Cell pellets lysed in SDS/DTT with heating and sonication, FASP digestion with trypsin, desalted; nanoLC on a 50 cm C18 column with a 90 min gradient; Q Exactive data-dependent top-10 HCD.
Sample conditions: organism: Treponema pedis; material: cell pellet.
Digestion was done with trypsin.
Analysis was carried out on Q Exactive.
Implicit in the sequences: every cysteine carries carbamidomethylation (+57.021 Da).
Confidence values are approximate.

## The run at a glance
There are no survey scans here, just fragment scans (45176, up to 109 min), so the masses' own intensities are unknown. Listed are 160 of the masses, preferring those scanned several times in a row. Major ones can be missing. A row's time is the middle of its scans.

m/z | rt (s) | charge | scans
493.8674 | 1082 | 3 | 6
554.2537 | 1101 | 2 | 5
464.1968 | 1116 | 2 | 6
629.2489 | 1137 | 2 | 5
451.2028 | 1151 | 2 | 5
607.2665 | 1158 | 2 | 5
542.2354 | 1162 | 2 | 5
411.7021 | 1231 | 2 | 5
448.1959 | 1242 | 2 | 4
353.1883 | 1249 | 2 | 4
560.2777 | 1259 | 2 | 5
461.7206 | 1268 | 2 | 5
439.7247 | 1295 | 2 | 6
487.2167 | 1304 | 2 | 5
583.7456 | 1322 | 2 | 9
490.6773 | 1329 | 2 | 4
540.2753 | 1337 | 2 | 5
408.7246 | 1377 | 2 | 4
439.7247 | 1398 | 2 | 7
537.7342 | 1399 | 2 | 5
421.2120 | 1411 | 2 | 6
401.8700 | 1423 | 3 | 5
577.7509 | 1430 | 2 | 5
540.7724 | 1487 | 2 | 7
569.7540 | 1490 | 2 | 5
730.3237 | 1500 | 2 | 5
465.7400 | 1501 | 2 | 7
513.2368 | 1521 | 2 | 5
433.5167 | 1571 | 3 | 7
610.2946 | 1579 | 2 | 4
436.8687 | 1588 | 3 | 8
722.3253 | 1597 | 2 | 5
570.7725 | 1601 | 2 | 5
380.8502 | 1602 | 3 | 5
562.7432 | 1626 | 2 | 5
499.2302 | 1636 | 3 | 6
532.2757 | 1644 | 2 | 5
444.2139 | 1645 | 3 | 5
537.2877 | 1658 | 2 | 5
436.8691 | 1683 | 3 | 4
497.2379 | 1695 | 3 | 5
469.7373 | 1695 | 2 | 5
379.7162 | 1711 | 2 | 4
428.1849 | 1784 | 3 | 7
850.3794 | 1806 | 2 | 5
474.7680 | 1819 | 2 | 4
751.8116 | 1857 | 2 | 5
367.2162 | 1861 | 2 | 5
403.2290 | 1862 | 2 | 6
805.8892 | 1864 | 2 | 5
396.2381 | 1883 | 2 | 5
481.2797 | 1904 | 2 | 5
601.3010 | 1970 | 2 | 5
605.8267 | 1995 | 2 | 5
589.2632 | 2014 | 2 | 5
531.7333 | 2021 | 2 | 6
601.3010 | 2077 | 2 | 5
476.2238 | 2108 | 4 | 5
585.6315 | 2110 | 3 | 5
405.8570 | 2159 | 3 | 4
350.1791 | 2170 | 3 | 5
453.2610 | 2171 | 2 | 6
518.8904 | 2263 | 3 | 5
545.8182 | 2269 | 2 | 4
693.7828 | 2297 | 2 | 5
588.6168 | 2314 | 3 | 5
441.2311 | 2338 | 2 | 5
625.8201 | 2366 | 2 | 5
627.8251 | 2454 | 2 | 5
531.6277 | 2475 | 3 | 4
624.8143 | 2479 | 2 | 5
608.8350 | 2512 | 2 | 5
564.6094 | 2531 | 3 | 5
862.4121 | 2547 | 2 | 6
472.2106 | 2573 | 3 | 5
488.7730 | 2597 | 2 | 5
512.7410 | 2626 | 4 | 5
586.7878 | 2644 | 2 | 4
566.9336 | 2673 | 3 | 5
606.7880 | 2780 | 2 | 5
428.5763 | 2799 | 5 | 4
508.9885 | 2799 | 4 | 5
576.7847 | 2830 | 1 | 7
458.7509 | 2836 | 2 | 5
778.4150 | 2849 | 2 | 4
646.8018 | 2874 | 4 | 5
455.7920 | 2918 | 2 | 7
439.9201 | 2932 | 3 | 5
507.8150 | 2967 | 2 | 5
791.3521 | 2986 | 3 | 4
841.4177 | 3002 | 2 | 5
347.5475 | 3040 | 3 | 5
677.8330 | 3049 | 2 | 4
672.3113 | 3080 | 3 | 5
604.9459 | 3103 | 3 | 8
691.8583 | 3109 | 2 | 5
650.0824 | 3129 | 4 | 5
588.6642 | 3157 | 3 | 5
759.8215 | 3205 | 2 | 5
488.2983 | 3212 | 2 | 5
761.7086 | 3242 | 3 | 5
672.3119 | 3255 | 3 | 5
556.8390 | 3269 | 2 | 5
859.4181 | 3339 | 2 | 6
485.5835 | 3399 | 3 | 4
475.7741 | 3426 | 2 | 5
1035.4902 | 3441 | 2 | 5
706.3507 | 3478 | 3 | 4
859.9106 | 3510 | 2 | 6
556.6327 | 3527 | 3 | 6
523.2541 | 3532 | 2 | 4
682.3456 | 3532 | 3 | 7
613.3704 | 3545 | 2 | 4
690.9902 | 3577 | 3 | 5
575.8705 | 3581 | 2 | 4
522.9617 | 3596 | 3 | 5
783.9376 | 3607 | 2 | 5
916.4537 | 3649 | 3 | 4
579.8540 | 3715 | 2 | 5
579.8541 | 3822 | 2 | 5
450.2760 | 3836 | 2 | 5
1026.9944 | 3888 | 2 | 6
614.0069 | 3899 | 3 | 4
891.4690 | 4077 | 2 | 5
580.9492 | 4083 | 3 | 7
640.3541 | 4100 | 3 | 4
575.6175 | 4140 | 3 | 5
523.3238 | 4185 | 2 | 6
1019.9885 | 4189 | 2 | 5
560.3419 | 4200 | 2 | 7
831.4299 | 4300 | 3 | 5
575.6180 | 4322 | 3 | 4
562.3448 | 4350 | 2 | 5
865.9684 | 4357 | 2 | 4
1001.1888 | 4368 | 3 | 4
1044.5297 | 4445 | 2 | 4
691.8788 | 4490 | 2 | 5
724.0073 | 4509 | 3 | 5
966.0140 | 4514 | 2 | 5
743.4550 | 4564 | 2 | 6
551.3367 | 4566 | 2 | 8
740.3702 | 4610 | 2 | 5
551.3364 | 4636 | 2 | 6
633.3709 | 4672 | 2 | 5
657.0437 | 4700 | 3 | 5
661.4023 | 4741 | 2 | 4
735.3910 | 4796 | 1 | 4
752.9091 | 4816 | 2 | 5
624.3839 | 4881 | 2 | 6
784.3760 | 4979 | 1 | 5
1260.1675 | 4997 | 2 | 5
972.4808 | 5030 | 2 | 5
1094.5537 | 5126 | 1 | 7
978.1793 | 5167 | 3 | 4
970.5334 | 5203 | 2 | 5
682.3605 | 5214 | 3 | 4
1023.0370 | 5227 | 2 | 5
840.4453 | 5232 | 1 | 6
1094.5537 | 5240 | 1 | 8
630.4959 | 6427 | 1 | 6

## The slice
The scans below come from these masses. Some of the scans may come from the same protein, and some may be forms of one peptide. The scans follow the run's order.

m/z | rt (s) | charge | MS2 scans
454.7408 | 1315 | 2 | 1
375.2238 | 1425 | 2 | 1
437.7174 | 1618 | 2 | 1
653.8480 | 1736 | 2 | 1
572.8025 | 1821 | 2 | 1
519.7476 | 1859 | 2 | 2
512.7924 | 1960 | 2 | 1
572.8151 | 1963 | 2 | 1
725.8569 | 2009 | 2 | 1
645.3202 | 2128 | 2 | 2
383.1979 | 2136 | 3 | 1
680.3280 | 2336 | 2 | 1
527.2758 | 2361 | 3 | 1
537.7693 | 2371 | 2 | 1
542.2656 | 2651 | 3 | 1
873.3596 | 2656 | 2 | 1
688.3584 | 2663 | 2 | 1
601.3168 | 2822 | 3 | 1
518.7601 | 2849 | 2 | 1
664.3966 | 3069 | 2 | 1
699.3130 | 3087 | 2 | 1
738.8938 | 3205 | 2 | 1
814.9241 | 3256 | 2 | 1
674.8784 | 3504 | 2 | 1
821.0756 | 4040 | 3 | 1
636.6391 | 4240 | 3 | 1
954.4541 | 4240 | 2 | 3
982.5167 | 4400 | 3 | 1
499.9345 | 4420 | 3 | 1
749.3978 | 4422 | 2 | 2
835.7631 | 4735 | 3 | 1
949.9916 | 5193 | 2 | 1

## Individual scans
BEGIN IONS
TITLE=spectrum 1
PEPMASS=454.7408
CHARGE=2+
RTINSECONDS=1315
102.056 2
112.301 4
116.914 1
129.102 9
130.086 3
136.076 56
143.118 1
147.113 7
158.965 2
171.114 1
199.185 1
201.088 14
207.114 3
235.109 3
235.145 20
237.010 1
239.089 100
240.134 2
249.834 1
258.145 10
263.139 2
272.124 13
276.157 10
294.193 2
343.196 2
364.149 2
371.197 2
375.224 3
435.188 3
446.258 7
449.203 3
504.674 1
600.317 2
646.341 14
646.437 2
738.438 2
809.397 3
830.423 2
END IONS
Peak annotations: 147.113 [y1]; 276.157 [y2]; 375.224 [y3]; 446.258 [y4]; 646.341 [y6]; 809.397 [y7]; 263.139 [b2]; 129.102 [y1-H2O]; 130.086 [y1-NH3]; 258.145 [y2-H2O]; 235.145 [a2]; 143.118 [int(AV-CO)]; 171.114 [int(AV)]; 201.088 [int(AE)]; 207.114 [int(YA-CO)]; 235.109 [int(YA)]; 272.124 [int(AEA)]; 364.149 [int(YAE)]; 435.188 [int(YAEA)]; 102.056 [Imm-E]; 136.076 [Imm-Y]
Top hit: VYAEAVEK (99%)
From: Glycogen synthase (glgA, S6A4N1, Treponema pedis)

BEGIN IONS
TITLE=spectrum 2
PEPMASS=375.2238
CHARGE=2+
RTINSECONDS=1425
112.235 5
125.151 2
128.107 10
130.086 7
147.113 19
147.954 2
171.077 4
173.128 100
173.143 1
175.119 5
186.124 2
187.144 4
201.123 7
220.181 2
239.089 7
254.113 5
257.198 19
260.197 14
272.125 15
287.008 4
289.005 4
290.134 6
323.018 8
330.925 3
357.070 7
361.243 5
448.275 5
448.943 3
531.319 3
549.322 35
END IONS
Peak annotations: 147.113 [y1]; 260.197 [y2]; 361.243 [y3]; 448.275 [y4]; 549.322 [y5]; 201.123 [b2]; 130.086 [y1-NH3]; 173.128 [a2]; 272.125 [int(TST-H2O)]; 290.134 [int(TST)]
Top hit: SITSTLK (99%)
From: Methyl-accepting chemotaxis protein (TPE_0801, S5ZL48, Treponema pedis)

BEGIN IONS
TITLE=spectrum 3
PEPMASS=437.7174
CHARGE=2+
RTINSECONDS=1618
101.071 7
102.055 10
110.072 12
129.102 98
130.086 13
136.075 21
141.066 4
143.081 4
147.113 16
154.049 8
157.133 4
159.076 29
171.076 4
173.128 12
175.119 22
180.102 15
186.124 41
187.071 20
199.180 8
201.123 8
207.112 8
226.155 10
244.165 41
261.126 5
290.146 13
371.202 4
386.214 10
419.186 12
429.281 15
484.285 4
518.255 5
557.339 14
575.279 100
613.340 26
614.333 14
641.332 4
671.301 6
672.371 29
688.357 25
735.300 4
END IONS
Peak annotations: 175.119 [y1]; 290.146 [y2]; 419.186 [y3]; 518.255 [y4]; 575.279 [y5]; 688.357 [y6]; 187.071 [b2]; 371.202 [y7-H2O 2+]; 159.076 [a2]; 102.055 [Imm-E]
Top hit: DALGVEDR (99%)
From: a variant or close relative of Small ribosomal subunit protein uS12 (rpsL, A0AA87NQF8, Treponema medium)

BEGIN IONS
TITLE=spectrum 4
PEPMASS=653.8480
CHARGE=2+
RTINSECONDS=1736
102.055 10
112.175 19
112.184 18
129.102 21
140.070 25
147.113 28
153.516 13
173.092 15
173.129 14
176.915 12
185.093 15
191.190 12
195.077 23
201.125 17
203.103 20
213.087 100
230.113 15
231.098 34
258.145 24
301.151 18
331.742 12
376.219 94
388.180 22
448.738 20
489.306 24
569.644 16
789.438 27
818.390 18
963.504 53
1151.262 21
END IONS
Peak annotations: 147.113 [y1]; 376.219 [y3]; 489.306 [y4]; 789.438 [y7]; 963.504 [y9]; 231.098 [b2]; 818.390 [b8]; 129.102 [y1-H2O]; 258.145 [y2-NH3]; 213.087 [b2-H2O]; 102.055 [a1]; 203.103 [a2]; 173.129 [int(LS-CO)]; 201.125 [int(LS)]; 230.113 [int(TQ)]; 301.151 [int(SNV)]; 388.180 [int(SSNV)]
Top hit: ETLSSSNVITQK (99%)
From: Methyl-accepting chemotaxis protein (TPE_0801, S5ZL48, Treponema pedis)

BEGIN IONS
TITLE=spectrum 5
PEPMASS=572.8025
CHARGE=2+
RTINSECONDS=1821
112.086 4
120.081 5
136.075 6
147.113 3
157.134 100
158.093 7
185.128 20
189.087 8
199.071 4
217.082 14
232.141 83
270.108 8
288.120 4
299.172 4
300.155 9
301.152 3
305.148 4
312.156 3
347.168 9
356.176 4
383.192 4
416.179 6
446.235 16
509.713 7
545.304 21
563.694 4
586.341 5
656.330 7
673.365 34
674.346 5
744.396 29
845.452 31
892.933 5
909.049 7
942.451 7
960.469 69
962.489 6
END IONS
Peak annotations: 232.141 [y2]; 347.168 [y3]; 446.235 [y4]; 545.304 [y5]; 673.365 [y6]; 744.396 [y7]; 845.452 [y8]; 960.469 [y9]; 185.128 [b2]; 300.155 [b3]; 158.093 [y1-NH3]; 656.330 [y6-NH3]; 383.192 [b4-H2O]; 157.134 [a2]; 189.087 [int(DT-CO)]; 199.071 [int(DT-H2O)]; 217.082 [int(DT)]; 270.108 [int(DTA-H2O)]; 288.120 [int(DTA)]; 299.172 [int(AQV)]; 301.152 [int(TAQ)]; 416.179 [int(DTAQ)]; 112.086 [Imm-R-NH3]
Top hit: AIDTAQVVDGR (99%)
From: Methyl-accepting chemotaxis protein (TPE_0801, S5ZL48, Treponema pedis)

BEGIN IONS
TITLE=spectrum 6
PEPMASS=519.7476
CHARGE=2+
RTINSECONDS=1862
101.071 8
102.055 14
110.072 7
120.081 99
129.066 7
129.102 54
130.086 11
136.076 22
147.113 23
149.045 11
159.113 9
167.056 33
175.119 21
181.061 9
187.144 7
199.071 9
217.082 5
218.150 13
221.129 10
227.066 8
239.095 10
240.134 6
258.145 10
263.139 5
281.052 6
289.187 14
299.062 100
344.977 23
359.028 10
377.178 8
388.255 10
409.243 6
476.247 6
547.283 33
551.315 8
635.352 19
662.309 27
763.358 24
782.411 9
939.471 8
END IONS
Peak annotations: 175.119 [y1]; 476.247 [y4]; 547.283 [y5]; 763.358 [y7]; 129.066 [b2]; 377.178 [b4]; 662.309 [b7]; 101.071 [a2]; 240.134 [int(AVS-H2O)]; 258.145 [int(AVS)]; 120.081 [Imm-F]
Top hit: GAFTDAVSDR (99%)
From: Sigma-54 dependent transcriptional regulator (TPE_1923, S5ZP51, Treponema pedis)

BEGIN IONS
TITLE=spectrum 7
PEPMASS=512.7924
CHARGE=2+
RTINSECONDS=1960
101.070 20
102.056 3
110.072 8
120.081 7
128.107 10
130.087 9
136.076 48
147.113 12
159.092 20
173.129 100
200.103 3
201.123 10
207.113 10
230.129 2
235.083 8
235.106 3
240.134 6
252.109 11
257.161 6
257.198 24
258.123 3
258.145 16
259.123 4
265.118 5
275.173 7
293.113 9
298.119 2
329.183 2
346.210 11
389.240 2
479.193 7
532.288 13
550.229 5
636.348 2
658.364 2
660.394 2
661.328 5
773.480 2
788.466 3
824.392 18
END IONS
Peak annotations: 147.113 [y1]; 389.240 [y3]; 660.394 [y6]; 773.480 [y7]; 252.109 [b2]; 636.348 [b6]; 130.087 [y1-NH3]; 258.145 [y2-H2O]; 235.083 [b2-NH3]; 102.056 [Imm-E]; 110.072 [Imm-H]
Top hit: NHITGILEK (98%)
From: Sigma-54 dependent transcriptional regulator (TPE_1923, S5ZP51, Treponema pedis)
Another precursor seems to contribute: TVYEWAQK, charge 2, m/z 512.76; its peaks: 201.123 [b2]; 275.173 [y2]; 346.210 [y3]; 532.288 [y4]; 661.328 [y5]; 824.392 [y6]

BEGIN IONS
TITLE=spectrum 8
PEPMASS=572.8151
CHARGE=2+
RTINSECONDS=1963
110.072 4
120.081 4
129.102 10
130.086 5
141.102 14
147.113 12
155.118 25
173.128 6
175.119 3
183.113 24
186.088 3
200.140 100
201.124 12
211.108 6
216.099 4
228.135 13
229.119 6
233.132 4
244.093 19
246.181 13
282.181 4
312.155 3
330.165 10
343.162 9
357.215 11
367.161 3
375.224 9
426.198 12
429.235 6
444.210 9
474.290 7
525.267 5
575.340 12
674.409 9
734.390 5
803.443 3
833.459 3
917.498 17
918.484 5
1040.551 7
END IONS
Peak annotations: 147.113 [y1]; 246.181 [y2]; 375.224 [y3]; 474.290 [y4]; 575.340 [y5]; 674.409 [y6]; 917.498 [y8]; 228.135 [b2]; 129.102 [y1-H2O]; 130.086 [y1-NH3]; 357.215 [y3-H2O]; 211.108 [b2-NH3]; 200.140 [a2]; 173.128 [int(VT-CO)]; 183.113 [int(VT-H2O)]; 201.124 [int(VT)]; 216.099 [int(NE-CO)]; 229.119 [int(EV)]; 244.093 [int(NE)]; 312.155 [int(EVT-H2O)]; 330.165 [int(EVT)]; 343.162 [int(NEV)]; 429.235 [int(EVTV)]; 444.210 [int(NEVT)]
Top hit: NINEVTVEVK (99%)
From: Methyl-accepting chemotaxis protein (TPE_0801, S5ZL48, Treponema pedis)

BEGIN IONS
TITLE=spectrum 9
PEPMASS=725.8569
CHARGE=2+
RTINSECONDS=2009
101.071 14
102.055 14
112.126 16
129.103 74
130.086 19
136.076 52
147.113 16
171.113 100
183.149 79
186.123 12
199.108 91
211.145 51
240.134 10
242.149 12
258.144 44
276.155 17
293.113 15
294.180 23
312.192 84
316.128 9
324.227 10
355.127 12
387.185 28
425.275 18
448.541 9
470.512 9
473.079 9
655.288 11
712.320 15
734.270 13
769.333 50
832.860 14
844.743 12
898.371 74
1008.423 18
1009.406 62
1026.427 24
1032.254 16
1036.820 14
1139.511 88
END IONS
Peak annotations: 147.113 [y1]; 276.155 [y2]; 655.288 [y5]; 712.320 [y6]; 769.333 [y7]; 898.371 [y8]; 1026.427 [y9]; 1139.511 [y10]; 199.108 [b2]; 312.192 [b3]; 425.275 [b4]; 129.103 [y1-H2O]; 130.086 [y1-NH3]; 258.144 [y2-H2O]; 387.185 [y3-H2O]; 1008.423 [y9-H2O]; 1009.406 [y9-NH3]; 294.180 [b3-H2O]; 171.113 [a2]; 183.149 [int(PI-CO)]; 211.145 [int(PI)]; 242.149 [int(LQ)]; 293.113 [int(YE)]; 324.227 [int(PIL)]; 101.071 [Imm-Q]; 102.055 [Imm-E]; 136.076 [Imm-Y]
Top hit: TPILQEGGSYEEK (99%)
From: Methyl-accepting chemotaxis protein (TPE_0801, S5ZL48, Treponema pedis)

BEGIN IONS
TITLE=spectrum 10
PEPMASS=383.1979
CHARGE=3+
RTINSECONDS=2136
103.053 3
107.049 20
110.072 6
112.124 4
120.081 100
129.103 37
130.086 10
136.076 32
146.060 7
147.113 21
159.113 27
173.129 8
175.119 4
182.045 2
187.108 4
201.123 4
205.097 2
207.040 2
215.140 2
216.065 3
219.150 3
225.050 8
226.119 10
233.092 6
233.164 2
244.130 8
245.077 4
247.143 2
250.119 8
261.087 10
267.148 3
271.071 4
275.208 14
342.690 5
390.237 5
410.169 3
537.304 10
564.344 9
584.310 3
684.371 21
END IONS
Peak annotations: 147.113 [y1]; 275.208 [y2]; 390.237 [y3]; 537.304 [y4]; 684.371 [y5]; 342.690 [y5 2+]; 129.103 [y1-H2O]; 130.086 [y1-NH3]; 187.108 [y3-NH3 2+]; 261.087 [b2-NH3]; 250.119 [a2]; 219.150 [int(VF-CO)]; 244.130 [int(DK)]; 247.143 [int(VF)]; 410.169 [int(FFD)]; 120.081 [Imm-F]; 136.076 [Imm-Y]
Top hit: NYSVFFDKK (99%)
From: Lipoprotein (TPE_0843, S6A875, Treponema pedis)

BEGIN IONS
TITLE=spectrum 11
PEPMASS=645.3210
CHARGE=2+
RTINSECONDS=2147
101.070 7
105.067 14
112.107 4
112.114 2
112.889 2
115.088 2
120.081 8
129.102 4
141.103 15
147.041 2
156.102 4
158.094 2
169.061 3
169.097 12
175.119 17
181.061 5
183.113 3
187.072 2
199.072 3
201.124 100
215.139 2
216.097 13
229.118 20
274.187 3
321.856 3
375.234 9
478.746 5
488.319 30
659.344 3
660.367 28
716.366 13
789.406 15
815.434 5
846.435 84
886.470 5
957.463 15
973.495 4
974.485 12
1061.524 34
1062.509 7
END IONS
Peak annotations: 175.119 [y1]; 274.187 [y2]; 375.234 [y3]; 488.319 [y4]; 660.367 [y6]; 789.406 [y7]; 846.435 [y8]; 974.485 [y9]; 1061.524 [y10]; 229.118 [b2]; 158.094 [y1-NH3]; 957.463 [y9-NH3]; 478.746 [y9-H2O 2+]; 201.124 [a2]; 169.061 [int(GE-H2O)]; 187.072 [int(GE)]; 215.139 [int(LT)]; 216.097 [int(SQ)]; 101.070 [Imm-Q]
Top hit: DISQGEGDLTVR (99%)
From: Methyl-accepting chemotaxis protein (TPE_0801, S5ZL48, Treponema pedis)

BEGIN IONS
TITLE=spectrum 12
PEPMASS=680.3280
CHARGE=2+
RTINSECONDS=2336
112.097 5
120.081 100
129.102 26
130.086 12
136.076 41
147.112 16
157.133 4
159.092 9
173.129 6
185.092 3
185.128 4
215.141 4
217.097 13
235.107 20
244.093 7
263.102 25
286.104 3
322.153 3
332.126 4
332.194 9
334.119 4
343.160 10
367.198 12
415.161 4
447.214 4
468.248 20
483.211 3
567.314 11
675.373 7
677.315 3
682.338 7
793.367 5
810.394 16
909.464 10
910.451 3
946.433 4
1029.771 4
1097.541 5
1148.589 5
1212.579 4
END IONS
Peak annotations: 147.112 [y1]; 367.198 [y3]; 468.248 [y4]; 567.314 [y5]; 682.338 [y6]; 810.394 [y7]; 909.464 [y8]; 1097.541 [y10]; 1212.579 [y11]; 263.102 [b2]; 129.102 [y1-H2O]; 130.086 [y1-NH3]; 793.367 [y7-NH3]; 332.126 [b3-H2O]; 235.107 [a2]; 244.093 [int(QD)]; 343.160 [int(VQD)]; 120.081 [Imm-F]; 136.076 [Imm-Y]
Top hit: FDSTVQDVTGYK (99%)
From: Sigma-54 dependent transcriptional regulator (TPE_1923, S5ZP51, Treponema pedis)

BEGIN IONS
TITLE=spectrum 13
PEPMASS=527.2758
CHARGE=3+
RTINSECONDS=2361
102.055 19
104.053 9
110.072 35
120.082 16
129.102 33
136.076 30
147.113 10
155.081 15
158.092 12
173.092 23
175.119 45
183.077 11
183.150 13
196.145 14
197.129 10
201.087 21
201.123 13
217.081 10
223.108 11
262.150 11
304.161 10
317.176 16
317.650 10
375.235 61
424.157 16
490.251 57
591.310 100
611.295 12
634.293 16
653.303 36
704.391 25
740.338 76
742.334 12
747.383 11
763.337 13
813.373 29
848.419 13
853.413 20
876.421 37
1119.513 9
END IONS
Peak annotations: 175.119 [y1]; 262.150 [y2]; 375.235 [y3]; 591.310 [y5]; 704.391 [y6]; 747.383 [b7]; 876.421 [b8]; 158.092 [y1-NH3]; 183.150 [a2]; 424.157 [int(HGND)]; 634.293 [int(PIHGND)]; 102.055 [Imm-E]; 110.072 [Imm-H]
Top hit: LPIHGNDEITDLSR (99%)
From: Methyl-accepting chemotaxis protein (TPE_0801, S5ZL48, Treponema pedis)

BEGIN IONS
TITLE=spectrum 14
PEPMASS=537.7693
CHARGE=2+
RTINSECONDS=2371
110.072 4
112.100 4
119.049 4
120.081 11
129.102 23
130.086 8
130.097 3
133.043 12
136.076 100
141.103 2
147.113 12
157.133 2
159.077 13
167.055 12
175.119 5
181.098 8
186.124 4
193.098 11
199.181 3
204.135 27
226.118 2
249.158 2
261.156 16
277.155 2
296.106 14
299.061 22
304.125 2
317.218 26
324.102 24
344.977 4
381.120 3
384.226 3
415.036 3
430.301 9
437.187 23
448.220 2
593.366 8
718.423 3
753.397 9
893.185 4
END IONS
Peak annotations: 147.113 [y1]; 204.135 [y2]; 317.218 [y3]; 430.301 [y4]; 593.366 [y5]; 753.397 [y6]; 159.077 [b2]; 129.102 [y1-H2O]; 130.086 [y1-NH3]; 186.124 [y2-H2O]; 249.158 [int(YI-CO)]; 277.155 [int(YI)]; 296.106 [int(YC-CO)]; 324.102 [int(YC)]; 381.120 [int(GYC)]; 437.187 [int(CYI)]; 133.043 [Imm-C(cam)]; 136.076 [Imm-Y]
Top hit: TGYCYILGK (99%)
From: Methyl-accepting chemotaxis protein (TPE_0801, S5ZL48, Treponema pedis)

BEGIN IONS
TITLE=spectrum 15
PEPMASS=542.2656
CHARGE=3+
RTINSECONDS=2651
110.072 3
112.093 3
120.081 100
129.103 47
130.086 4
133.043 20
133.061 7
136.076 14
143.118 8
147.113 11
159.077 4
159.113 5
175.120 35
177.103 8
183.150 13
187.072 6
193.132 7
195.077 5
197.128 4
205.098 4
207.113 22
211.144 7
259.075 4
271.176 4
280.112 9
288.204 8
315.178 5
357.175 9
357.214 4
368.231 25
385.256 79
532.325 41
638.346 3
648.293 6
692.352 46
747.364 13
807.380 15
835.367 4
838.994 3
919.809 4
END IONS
Peak annotations: 175.120 [y1]; 288.204 [y2]; 385.256 [y3]; 193.132 [y3 2+]; 532.325 [y4]; 692.352 [y5]; 807.380 [y6]; 357.214 [b3]; 747.364 [b7]; 271.176 [y2-NH3]; 368.231 [y3-NH3]; 211.144 [b2-NH3]; 159.077 [int(DA-CO)]; 177.103 [int(GF-CO)]; 187.072 [int(DA)]; 205.098 [int(GF)]; 120.081 [Imm-F]; 133.043 [Imm-C(cam)]
Top hit: VKEAGFDADCFPLR (98%)
From: Lipoprotein (TPE_0843, S6A875, Treponema pedis)

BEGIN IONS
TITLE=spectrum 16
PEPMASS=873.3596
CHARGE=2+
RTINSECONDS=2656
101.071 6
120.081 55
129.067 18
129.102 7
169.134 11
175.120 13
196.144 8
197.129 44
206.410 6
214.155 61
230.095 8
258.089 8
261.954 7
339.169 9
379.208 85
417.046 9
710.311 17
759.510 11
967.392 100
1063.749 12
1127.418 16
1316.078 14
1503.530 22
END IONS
Peak annotations: no ion series assigned
Top hit: unidentified

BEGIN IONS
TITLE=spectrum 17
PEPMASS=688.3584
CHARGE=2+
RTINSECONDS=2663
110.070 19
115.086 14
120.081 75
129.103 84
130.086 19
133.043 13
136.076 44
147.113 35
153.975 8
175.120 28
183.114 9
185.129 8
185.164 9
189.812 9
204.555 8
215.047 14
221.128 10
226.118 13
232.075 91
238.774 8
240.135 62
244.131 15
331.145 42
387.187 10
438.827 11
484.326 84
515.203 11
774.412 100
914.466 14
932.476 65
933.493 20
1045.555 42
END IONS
Peak annotations: 175.120 [y1]; 774.412 [y6]; 932.476 [y8]; 1045.555 [y9]; 232.075 [b2]; 331.145 [b3]; 914.466 [y8-H2O]; 133.043 [Imm-C(cam)]; 136.076 [Imm-Y]
Top hit: ACVLGTPPYIER (90%)
From: Sigma-54 dependent transcriptional regulator (TPE_1923, S5ZP51, Treponema pedis)

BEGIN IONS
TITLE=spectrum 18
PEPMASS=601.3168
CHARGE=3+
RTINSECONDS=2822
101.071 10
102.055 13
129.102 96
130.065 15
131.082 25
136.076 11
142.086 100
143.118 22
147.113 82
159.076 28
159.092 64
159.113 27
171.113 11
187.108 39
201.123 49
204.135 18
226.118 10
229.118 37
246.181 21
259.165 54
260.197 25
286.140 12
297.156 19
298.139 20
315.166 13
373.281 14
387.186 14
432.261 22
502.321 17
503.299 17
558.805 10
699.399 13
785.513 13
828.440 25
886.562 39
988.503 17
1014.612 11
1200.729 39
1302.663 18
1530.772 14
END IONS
Peak annotations: 147.113 [y1]; 246.181 [y2]; 432.261 [y3]; 503.299 [y4]; 988.503 [y8]; 558.805 [y9 2+]; 1302.663 [y11]; 1530.772 [y13]; 159.076 [b2]; 387.186 [b4]; 129.102 [y1-H2O]; 131.082 [a2]; 286.140 [int(GID)]; 315.166 [int(ADK)]; 102.055 [Imm-E]; 159.092 [Imm-W]
Top hit: TGIDIADKEENIAWVK (99%)
From: Methyl-accepting chemotaxis protein (TPE_0801, S5ZL48, Treponema pedis)

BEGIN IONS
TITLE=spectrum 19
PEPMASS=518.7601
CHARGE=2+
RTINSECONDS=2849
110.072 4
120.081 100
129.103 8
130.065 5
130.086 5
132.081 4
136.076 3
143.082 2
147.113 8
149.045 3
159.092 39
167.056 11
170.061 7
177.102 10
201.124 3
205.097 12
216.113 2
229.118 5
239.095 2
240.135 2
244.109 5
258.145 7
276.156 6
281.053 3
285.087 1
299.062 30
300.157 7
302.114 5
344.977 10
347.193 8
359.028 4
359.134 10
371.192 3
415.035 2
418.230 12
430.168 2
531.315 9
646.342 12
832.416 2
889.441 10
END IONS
Peak annotations: 147.113 [y1]; 276.156 [y2]; 347.193 [y3]; 418.230 [y4]; 531.315 [y5]; 646.342 [y6]; 832.416 [y7]; 889.441 [y8]; 205.097 [b2]; 129.103 [y1-H2O]; 130.086 [y1-NH3]; 258.145 [y2-H2O]; 177.102 [a2]; 143.082 [int(AA)]; 201.124 [int(DI-CO)]; 216.113 [int(GW-CO)]; 229.118 [int(DI)]; 244.109 [int(GW)]; 300.157 [int(DIA)]; 302.114 [int(WD)]; 359.134 [int(GWD)]; 371.192 [int(DIAA)]; 120.081 [Imm-F]; 159.092 [Imm-W]
Top hit: FGWDIAAEK (99%)
From: Glycogen synthase (glgA, S6A4N1, Treponema pedis)

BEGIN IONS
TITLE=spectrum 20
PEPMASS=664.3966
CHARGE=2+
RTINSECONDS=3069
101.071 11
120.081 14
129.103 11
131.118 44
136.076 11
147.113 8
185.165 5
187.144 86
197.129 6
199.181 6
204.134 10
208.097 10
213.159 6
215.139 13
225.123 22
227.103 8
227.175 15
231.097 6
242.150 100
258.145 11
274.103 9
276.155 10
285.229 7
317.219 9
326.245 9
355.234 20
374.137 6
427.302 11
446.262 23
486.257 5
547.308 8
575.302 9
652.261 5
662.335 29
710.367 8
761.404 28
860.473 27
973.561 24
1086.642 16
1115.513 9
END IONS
Peak annotations: 147.113 [y1]; 276.155 [y2]; 446.262 [y4]; 575.302 [y5]; 662.335 [y6]; 761.404 [y7]; 860.473 [y8]; 973.561 [y9]; 1086.642 [y10]; 242.150 [b2]; 355.234 [b3]; 129.103 [y1-H2O]; 258.145 [y2-H2O]; 225.123 [b2-NH3]; 185.165 [int(LV-CO)]; 199.181 [int(IL-CO)]; 213.159 [int(LV)]; 227.175 [int(IL)]; 274.103 [int(SEG)]; 326.245 [int(ILV)]; 101.071 [Imm-Q]
Top hit: LQILVVSEGIEK (99%)
From: Lipoprotein (TPE_0843, S6A875, Treponema pedis)

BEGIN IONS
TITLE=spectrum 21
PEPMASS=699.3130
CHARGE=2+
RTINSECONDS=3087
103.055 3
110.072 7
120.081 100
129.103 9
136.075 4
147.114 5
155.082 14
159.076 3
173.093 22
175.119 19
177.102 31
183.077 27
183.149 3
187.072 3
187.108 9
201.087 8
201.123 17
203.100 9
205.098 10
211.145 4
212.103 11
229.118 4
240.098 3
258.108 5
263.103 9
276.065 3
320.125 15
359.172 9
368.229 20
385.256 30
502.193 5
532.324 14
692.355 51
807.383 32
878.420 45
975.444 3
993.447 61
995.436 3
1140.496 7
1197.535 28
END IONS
Against scan 15, this peptide measures about 227.16 Da lighter. The peaks in common include scan 15's y1, y3, y4, y5 and y6.
Peak annotations: 175.119 [y1]; 385.256 [y3]; 532.324 [y4]; 692.355 [y5]; 807.383 [y6]; 878.420 [y7]; 993.447 [y8]; 1197.535 [y10]; 201.087 [b2]; 258.108 [b3]; 368.229 [y3-NH3]; 975.444 [y8-H2O]; 183.077 [b2-H2O]; 240.098 [b3-H2O]; 502.193 [b5-H2O]; 173.093 [a2]; 159.076 [int(DA-CO)]; 177.102 [int(GF-CO)]; 183.149 [int(PL-CO)]; 187.072 [int(DA)]; 205.098 [int(GF)]; 211.145 [int(PL)]; 263.103 [int(FD)]; 276.065 [int(DC)]; 320.125 [int(GFD)]; 120.081 [Imm-F]
Top hit: EAGFDADCFPLR (99%)
From: Lipoprotein (TPE_0843, S6A875, Treponema pedis)

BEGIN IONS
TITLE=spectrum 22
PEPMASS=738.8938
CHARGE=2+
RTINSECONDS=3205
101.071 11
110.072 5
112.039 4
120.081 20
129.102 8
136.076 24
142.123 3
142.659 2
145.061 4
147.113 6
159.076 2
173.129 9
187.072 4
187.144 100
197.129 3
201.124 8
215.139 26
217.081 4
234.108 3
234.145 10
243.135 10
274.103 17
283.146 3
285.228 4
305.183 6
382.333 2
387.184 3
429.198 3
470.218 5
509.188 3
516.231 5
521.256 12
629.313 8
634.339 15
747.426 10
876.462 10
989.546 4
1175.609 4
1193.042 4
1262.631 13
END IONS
Peak annotations: 147.113 [y1]; 234.145 [y2]; 305.183 [y3]; 521.256 [y5]; 634.339 [y6]; 747.426 [y7]; 876.462 [y8]; 989.546 [y9]; 1175.609 [y11]; 1262.631 [y12]; 215.139 [b2]; 129.102 [y1-H2O]; 197.129 [b2-H2O]; 470.218 [b5-H2O]; 187.144 [a2]; 145.061 [int(SG)]; 159.076 [int(AS)]; 173.129 [int(LS-CO)]; 187.072 [int(GE)]; 201.124 [int(LS)]; 217.081 [int(SE)]; 243.135 [int(EI)]; 274.103 [int(SGE)]; 387.184 [int(LSGE)]; 429.198 [int(GEIE)]
Top hit: TLSGEIEILSEASK (99%)
From: Methyl-accepting chemotaxis protein (TPE_0801, S5ZL48, Treponema pedis)

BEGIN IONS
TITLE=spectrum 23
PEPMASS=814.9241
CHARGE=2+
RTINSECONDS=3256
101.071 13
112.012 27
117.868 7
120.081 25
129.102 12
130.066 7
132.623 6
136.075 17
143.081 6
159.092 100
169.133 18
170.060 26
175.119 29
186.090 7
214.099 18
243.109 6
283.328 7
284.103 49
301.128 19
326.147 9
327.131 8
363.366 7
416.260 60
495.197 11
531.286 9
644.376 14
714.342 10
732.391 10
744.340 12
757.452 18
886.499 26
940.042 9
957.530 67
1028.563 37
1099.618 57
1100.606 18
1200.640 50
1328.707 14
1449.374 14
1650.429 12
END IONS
Peak annotations: 175.119 [y1]; 416.260 [y3]; 531.286 [y4]; 644.376 [y5]; 757.452 [y6]; 886.499 [y7]; 957.530 [y8]; 1028.563 [y9]; 1099.618 [y10]; 1200.640 [y11]; 1328.707 [y12]; 301.128 [b2]; 284.103 [b2-NH3]; 143.081 [int(AA)]; 243.109 [int(NQ)]; 101.071 [Imm-Q]; 159.092 [Imm-W]
Top hit: WNQTAAAEILDIQR (99%)
From: Sigma-54 dependent transcriptional regulator (TPE_1923, S5ZP51, Treponema pedis)

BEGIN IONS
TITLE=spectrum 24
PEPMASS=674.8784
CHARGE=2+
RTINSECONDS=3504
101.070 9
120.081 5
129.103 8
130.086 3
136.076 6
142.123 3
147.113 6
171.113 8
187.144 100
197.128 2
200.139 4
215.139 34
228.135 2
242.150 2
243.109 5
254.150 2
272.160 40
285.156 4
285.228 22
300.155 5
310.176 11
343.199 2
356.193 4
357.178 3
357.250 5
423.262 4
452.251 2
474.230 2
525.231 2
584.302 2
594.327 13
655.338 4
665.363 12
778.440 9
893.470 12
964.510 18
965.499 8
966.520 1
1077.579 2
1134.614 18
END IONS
Peak annotations: 147.113 [y1]; 310.176 [y2]; 423.262 [y3]; 594.327 [y5]; 665.363 [y6]; 778.440 [y7]; 893.470 [y8]; 964.510 [y9]; 1077.579 [y10]; 1134.614 [y11]; 215.139 [b2]; 272.160 [b3]; 129.103 [y1-H2O]; 130.086 [y1-NH3]; 197.128 [b2-H2O]; 254.150 [b3-H2O]; 187.144 [a2]; 171.113 [int(LG)]; 200.139 [int(NL-CO)]; 228.135 [int(NL)]; 242.150 [int(GIA)]; 243.109 [int(AGN)]; 285.156 [int(GNL)]; 300.155 [int(IAD)]; 356.193 [int(LAGN)]; 357.178 [int(GIAD)]; 136.076 [Imm-Y]
Top hit: TLGIADLAGNLYK (99%)
From: Methyl-accepting chemotaxis protein (TPE_0801, S5ZL48, Treponema pedis)

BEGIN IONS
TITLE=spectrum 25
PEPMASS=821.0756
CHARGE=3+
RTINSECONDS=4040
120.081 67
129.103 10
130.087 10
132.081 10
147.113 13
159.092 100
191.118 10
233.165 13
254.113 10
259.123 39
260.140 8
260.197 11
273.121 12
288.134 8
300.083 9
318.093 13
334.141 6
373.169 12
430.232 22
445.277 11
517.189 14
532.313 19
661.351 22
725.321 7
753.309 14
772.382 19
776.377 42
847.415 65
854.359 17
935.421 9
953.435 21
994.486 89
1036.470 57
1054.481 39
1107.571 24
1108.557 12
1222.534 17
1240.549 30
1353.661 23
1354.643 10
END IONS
Peak annotations: 147.113 [y1]; 260.197 [y2]; 445.277 [y4]; 532.313 [y5]; 661.351 [y6]; 776.377 [y7]; 847.415 [y8]; 994.486 [y9]; 1107.571 [y10]; 318.093 [b3]; 753.309 [b7]; 854.359 [b8]; 953.435 [b9]; 1054.481 [b10]; 1240.549 [b11]; 129.103 [y1-H2O]; 130.087 [y1-NH3]; 300.083 [b3-H2O]; 935.421 [b9-H2O]; 1036.470 [b10-H2O]; 1222.534 [b11-H2O]; 725.321 [a7]; 260.140 [int(TW-CO)]; 273.121 [int(SNA)]; 288.134 [int(TW)]; 334.141 [int(FAD)]; 120.081 [Imm-F]; 159.092 [Imm-W]
Top hit: DSDLQGHTVTWLIFADESNALK picked at isotope +1 (99%)
From: Lipoprotein (TPE_0843, S6A875, Treponema pedis)

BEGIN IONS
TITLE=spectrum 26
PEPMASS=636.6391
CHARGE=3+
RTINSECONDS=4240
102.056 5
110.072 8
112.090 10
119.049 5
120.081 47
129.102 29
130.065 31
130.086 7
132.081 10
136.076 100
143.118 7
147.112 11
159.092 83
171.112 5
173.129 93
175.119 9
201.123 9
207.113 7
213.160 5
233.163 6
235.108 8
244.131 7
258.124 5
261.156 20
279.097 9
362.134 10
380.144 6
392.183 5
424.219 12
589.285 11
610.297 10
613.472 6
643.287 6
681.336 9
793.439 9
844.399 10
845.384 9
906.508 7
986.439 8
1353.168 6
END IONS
Peak annotations: 147.112 [y1]; 261.156 [y2]; 424.219 [y3]; 610.297 [y4]; 681.336 [y5]; 844.399 [y6]; 201.123 [b2]; 129.102 [y1-H2O]; 130.086 [y1-NH3]; 244.131 [y2-NH3]; 845.384 [y14-H2O 2+]; 173.129 [a2]; 207.113 [int(AY-CO)]; 235.108 [int(AY)]; 258.124 [int(WA)]; 279.097 [int(YD)]; 362.134 [int(YDT-H2O)]; 380.144 [int(YDT)]; 392.183 [int(IYD)]; 136.076 [Imm-Y]; 159.092 [Imm-W]
Top hit: SIYDTVGWAAYAWYNK (90%)
From: Glycogen synthase (glgA, S6A4N1, Treponema pedis)

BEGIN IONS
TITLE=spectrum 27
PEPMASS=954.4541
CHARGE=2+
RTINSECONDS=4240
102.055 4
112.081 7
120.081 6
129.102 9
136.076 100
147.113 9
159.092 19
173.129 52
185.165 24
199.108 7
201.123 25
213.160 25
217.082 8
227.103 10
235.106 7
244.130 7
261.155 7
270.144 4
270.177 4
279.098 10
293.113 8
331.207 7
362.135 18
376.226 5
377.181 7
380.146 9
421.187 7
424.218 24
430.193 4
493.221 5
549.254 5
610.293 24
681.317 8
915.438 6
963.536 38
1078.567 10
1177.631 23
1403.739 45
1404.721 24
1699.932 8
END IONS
Same neutral mass as scan 26, in a different charge state and at about the same time. The peaks in common include that scan's b2, y1, y2, y3 and y4.
Peak annotations: 147.113 [y1]; 261.155 [y2]; 424.218 [y3]; 610.293 [y4]; 915.438 [y7]; 201.123 [b2]; 129.102 [y1-H2O]; 244.130 [y2-NH3]; 173.129 [a2]; 217.082 [int(DT)]; 235.106 [int(AY)]; 279.098 [int(YD)]; 362.135 [int(YDT-H2O)]; 377.181 [int(AAYA)]; 380.146 [int(YDT)]; 421.187 [int(YAW)]; 136.076 [Imm-Y]; 159.092 [Imm-W]
Top hit: SIYDTVGWAAYAWYNK (90%)
From: Glycogen synthase (glgA, S6A4N1, Treponema pedis)

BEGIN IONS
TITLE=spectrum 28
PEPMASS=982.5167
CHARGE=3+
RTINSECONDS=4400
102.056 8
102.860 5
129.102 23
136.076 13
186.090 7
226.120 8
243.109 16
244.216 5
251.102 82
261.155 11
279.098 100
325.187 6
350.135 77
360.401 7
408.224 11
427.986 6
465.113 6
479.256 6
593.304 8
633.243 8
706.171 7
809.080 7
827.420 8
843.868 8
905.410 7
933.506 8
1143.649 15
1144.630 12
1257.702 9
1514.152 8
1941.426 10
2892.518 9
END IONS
Peak annotations: 261.155 [y2]; 408.224 [y3]; 479.256 [y4]; 593.304 [y5]; 933.506 [y8]; 1143.649 [y10]; 1257.702 [y11]; 279.098 [b2]; 350.135 [b3]; 129.102 [y1-H2O]; 251.102 [a2]; 243.109 [int(QN)]; 325.187 [int(NPI)]; 102.056 [Imm-E]; 136.076 [Imm-Y]
Top hit: DYAIEAAGLQNVSDLKNPINLLNAFNK (90%)
From: Lipoprotein (TPE_0843, S6A875, Treponema pedis)

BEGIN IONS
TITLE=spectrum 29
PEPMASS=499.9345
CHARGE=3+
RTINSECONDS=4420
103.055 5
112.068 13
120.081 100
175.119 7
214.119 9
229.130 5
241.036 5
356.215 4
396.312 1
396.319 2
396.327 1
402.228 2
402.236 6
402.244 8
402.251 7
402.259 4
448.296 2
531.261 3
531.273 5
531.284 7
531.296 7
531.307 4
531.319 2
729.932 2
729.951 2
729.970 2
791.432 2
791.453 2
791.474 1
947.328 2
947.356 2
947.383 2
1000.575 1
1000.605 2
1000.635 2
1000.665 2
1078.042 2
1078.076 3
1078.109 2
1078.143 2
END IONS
Peak annotations: 175.119 [y1]; 402.244 [y4]; 531.284 [y5]; 791.432 [y7]; 214.119 [b2]; 229.130 [y2-NH3]; 120.081 [Imm-F]
Top hit: VNAFFQFLEGVAR (90%)
From: Methyl-accepting chemotaxis protein (TPE_0801, S5ZL48, Treponema pedis)

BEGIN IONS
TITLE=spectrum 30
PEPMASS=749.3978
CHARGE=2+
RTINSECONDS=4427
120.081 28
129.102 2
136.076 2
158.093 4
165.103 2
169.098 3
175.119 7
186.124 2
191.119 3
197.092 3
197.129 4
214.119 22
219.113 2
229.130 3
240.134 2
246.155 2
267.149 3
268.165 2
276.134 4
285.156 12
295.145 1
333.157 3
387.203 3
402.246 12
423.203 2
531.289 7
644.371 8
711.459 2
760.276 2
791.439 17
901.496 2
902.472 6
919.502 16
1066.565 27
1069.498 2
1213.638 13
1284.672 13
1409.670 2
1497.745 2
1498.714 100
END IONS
The same neutral mass as scan 29, at another charge and at about the same time. The peaks in common include scan 29's b2, y1, y4, y5 and y7.
Peak annotations: 175.119 [y1]; 246.155 [y2]; 402.246 [y4]; 531.289 [y5]; 644.371 [y6]; 791.439 [y7]; 919.502 [y8]; 1066.565 [y9]; 1213.638 [y10]; 1284.672 [y11]; 214.119 [b2]; 285.156 [b3]; 158.093 [y1-NH3]; 229.130 [y2-NH3]; 901.496 [y8-H2O]; 902.472 [y8-NH3]; 197.092 [b2-NH3]; 267.149 [b3-H2O]; 186.124 [a2]; 191.119 [int(AF-CO)]; 219.113 [int(AF)]; 276.134 [int(FQ)]; 295.145 [int(FF)]; 333.157 [int(NAF)]; 423.203 [int(FFQ)]; 120.081 [Imm-F]
Top hit: VNAFFQFLEGVAR (99%)
From: Methyl-accepting chemotaxis protein (TPE_0801, S5ZL48, Treponema pedis)

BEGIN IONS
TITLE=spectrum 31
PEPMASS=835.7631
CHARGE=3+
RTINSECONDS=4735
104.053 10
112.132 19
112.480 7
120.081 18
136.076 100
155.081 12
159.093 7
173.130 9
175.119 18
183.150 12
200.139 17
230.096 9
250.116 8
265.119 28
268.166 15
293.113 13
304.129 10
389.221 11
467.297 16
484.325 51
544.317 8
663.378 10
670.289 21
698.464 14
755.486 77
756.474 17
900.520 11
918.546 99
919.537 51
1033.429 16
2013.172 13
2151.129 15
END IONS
Peak annotations: 175.119 [y1]; 484.325 [y4]; 698.464 [y6]; 755.486 [y7]; 918.546 [y8]; 293.113 [b2]; 467.297 [y4-NH3]; 900.520 [y8-H2O]; 265.119 [a2]; 104.053 [Imm-M]; 136.076 [Imm-Y]
Top hit: YEPCGLNQM(+15.99)YSLLYGTLPIVR picked at isotope +2 (85%)
From: Glycogen synthase (glgA, S6A4N1, Treponema pedis)

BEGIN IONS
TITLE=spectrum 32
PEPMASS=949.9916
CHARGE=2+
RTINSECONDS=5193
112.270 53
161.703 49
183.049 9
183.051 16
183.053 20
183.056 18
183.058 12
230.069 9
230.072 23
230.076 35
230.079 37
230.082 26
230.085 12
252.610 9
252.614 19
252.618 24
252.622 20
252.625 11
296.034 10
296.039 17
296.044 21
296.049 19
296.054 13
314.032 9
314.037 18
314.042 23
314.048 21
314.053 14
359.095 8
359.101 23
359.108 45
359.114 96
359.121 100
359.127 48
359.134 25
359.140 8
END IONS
Peak annotations: no ion series assigned
Top hit: no reliable match

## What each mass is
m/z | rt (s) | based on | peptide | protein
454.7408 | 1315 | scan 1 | VYAEAVEK | glgA
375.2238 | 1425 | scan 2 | SITSTLK | Methyl-accepting chemotaxis protein (S5ZL48)
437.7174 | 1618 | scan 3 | DALGVEDR | a variant or close relative of rpsL
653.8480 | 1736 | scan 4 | ETLSSSNVITQK | Methyl-accepting chemotaxis protein (S5ZL48)
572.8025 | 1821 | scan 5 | AIDTAQVVDGR | Methyl-accepting chemotaxis protein (S5ZL48)
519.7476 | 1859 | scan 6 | GAFTDAVSDR | Sigma-54 dependent transcriptional regulator (S5ZP51)
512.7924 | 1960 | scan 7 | NHITGILEK | Sigma-54 dependent transcriptional regulator (S5ZP51)
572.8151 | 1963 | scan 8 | NINEVTVEVK | Methyl-accepting chemotaxis protein (S5ZL48)
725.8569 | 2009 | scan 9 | TPILQEGGSYEEK | Methyl-accepting chemotaxis protein (S5ZL48)
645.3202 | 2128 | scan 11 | DISQGEGDLTVR | Methyl-accepting chemotaxis protein (S5ZL48)
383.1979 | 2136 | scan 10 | NYSVFFDKK | Lipoprotein (S6A875)
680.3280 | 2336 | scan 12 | FDSTVQDVTGYK | Sigma-54 dependent transcriptional regulator (S5ZP51)
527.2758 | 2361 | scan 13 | LPIHGNDEITDLSR | Methyl-accepting chemotaxis protein (S5ZL48)
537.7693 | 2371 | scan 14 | TGYCYILGK | Methyl-accepting chemotaxis protein (S5ZL48)
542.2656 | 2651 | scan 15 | VKEAGFDADCFPLR | Lipoprotein (S6A875)
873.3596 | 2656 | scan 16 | no label | -
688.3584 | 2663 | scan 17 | ACVLGTPPYIER | Sigma-54 dependent transcriptional regulator (S5ZP51)
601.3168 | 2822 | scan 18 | TGIDIADKEENIAWVK | Methyl-accepting chemotaxis protein (S5ZL48)
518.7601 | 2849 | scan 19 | FGWDIAAEK | glgA
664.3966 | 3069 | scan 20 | LQILVVSEGIEK | Lipoprotein (S6A875)
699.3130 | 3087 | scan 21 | EAGFDADCFPLR | Lipoprotein (S6A875)
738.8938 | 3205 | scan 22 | TLSGEIEILSEASK | Methyl-accepting chemotaxis protein (S5ZL48)
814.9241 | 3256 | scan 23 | WNQTAAAEILDIQR | Sigma-54 dependent transcriptional regulator (S5ZP51)
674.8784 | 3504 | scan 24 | TLGIADLAGNLYK | Methyl-accepting chemotaxis protein (S5ZL48)
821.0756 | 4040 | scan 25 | DSDLQGHTVTWLIFADESNALK picked at isotope +1 | Lipoprotein (S6A875)
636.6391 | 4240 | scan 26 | SIYDTVGWAAYAWYNK | glgA
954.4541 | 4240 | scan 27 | SIYDTVGWAAYAWYNK | glgA
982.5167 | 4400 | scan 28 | DYAIEAAGLQNVSDLKNPINLLNAFNK | Lipoprotein (S6A875)
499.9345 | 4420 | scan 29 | VNAFFQFLEGVAR | Methyl-accepting chemotaxis protein (S5ZL48)
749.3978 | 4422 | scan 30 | VNAFFQFLEGVAR | Methyl-accepting chemotaxis protein (S5ZL48)
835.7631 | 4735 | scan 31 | YEPCGLNQM(+15.99)YSLLYGTLPIVR picked at isotope +2 | glgA
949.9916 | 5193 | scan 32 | no label | -

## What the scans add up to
- Scans 1, 19, 26, 27 and 31: 4 peptides of Glycogen synthase (glgA, S6A4N1, Treponema pedis). These scans cover residues 385-405, 436-451, 467-475 and 479-486 of its 492 residues.
- Scans 2, 4, 5, 8, 9, 11, 13, 14, 18, 22, 24, 29 and 30: 12 peptides of Methyl-accepting chemotaxis protein (TPE_0801, S5ZL48, Treponema pedis). These scans cover residues 50-86, 102-114, 190-214, 326-351, 481-492, 555-575 and 618-627 of its 698 residues.
- Scans 6, 7, 12, 17 and 23: 5 peptides of Sigma-54 dependent transcriptional regulator (TPE_1923, S5ZP51, Treponema pedis). These scans cover residues 106-117, 270-279, 422-433, 466-474 and 477-490 of its 505 residues.
- Scans 10, 15, 20, 21, 25 and 28: 6 peptides of Lipoprotein (TPE_0843, S6A875, Treponema pedis). These scans cover residues 39-60, 84-95, 101-114, 130-138 and 159-185 of its 213 residues.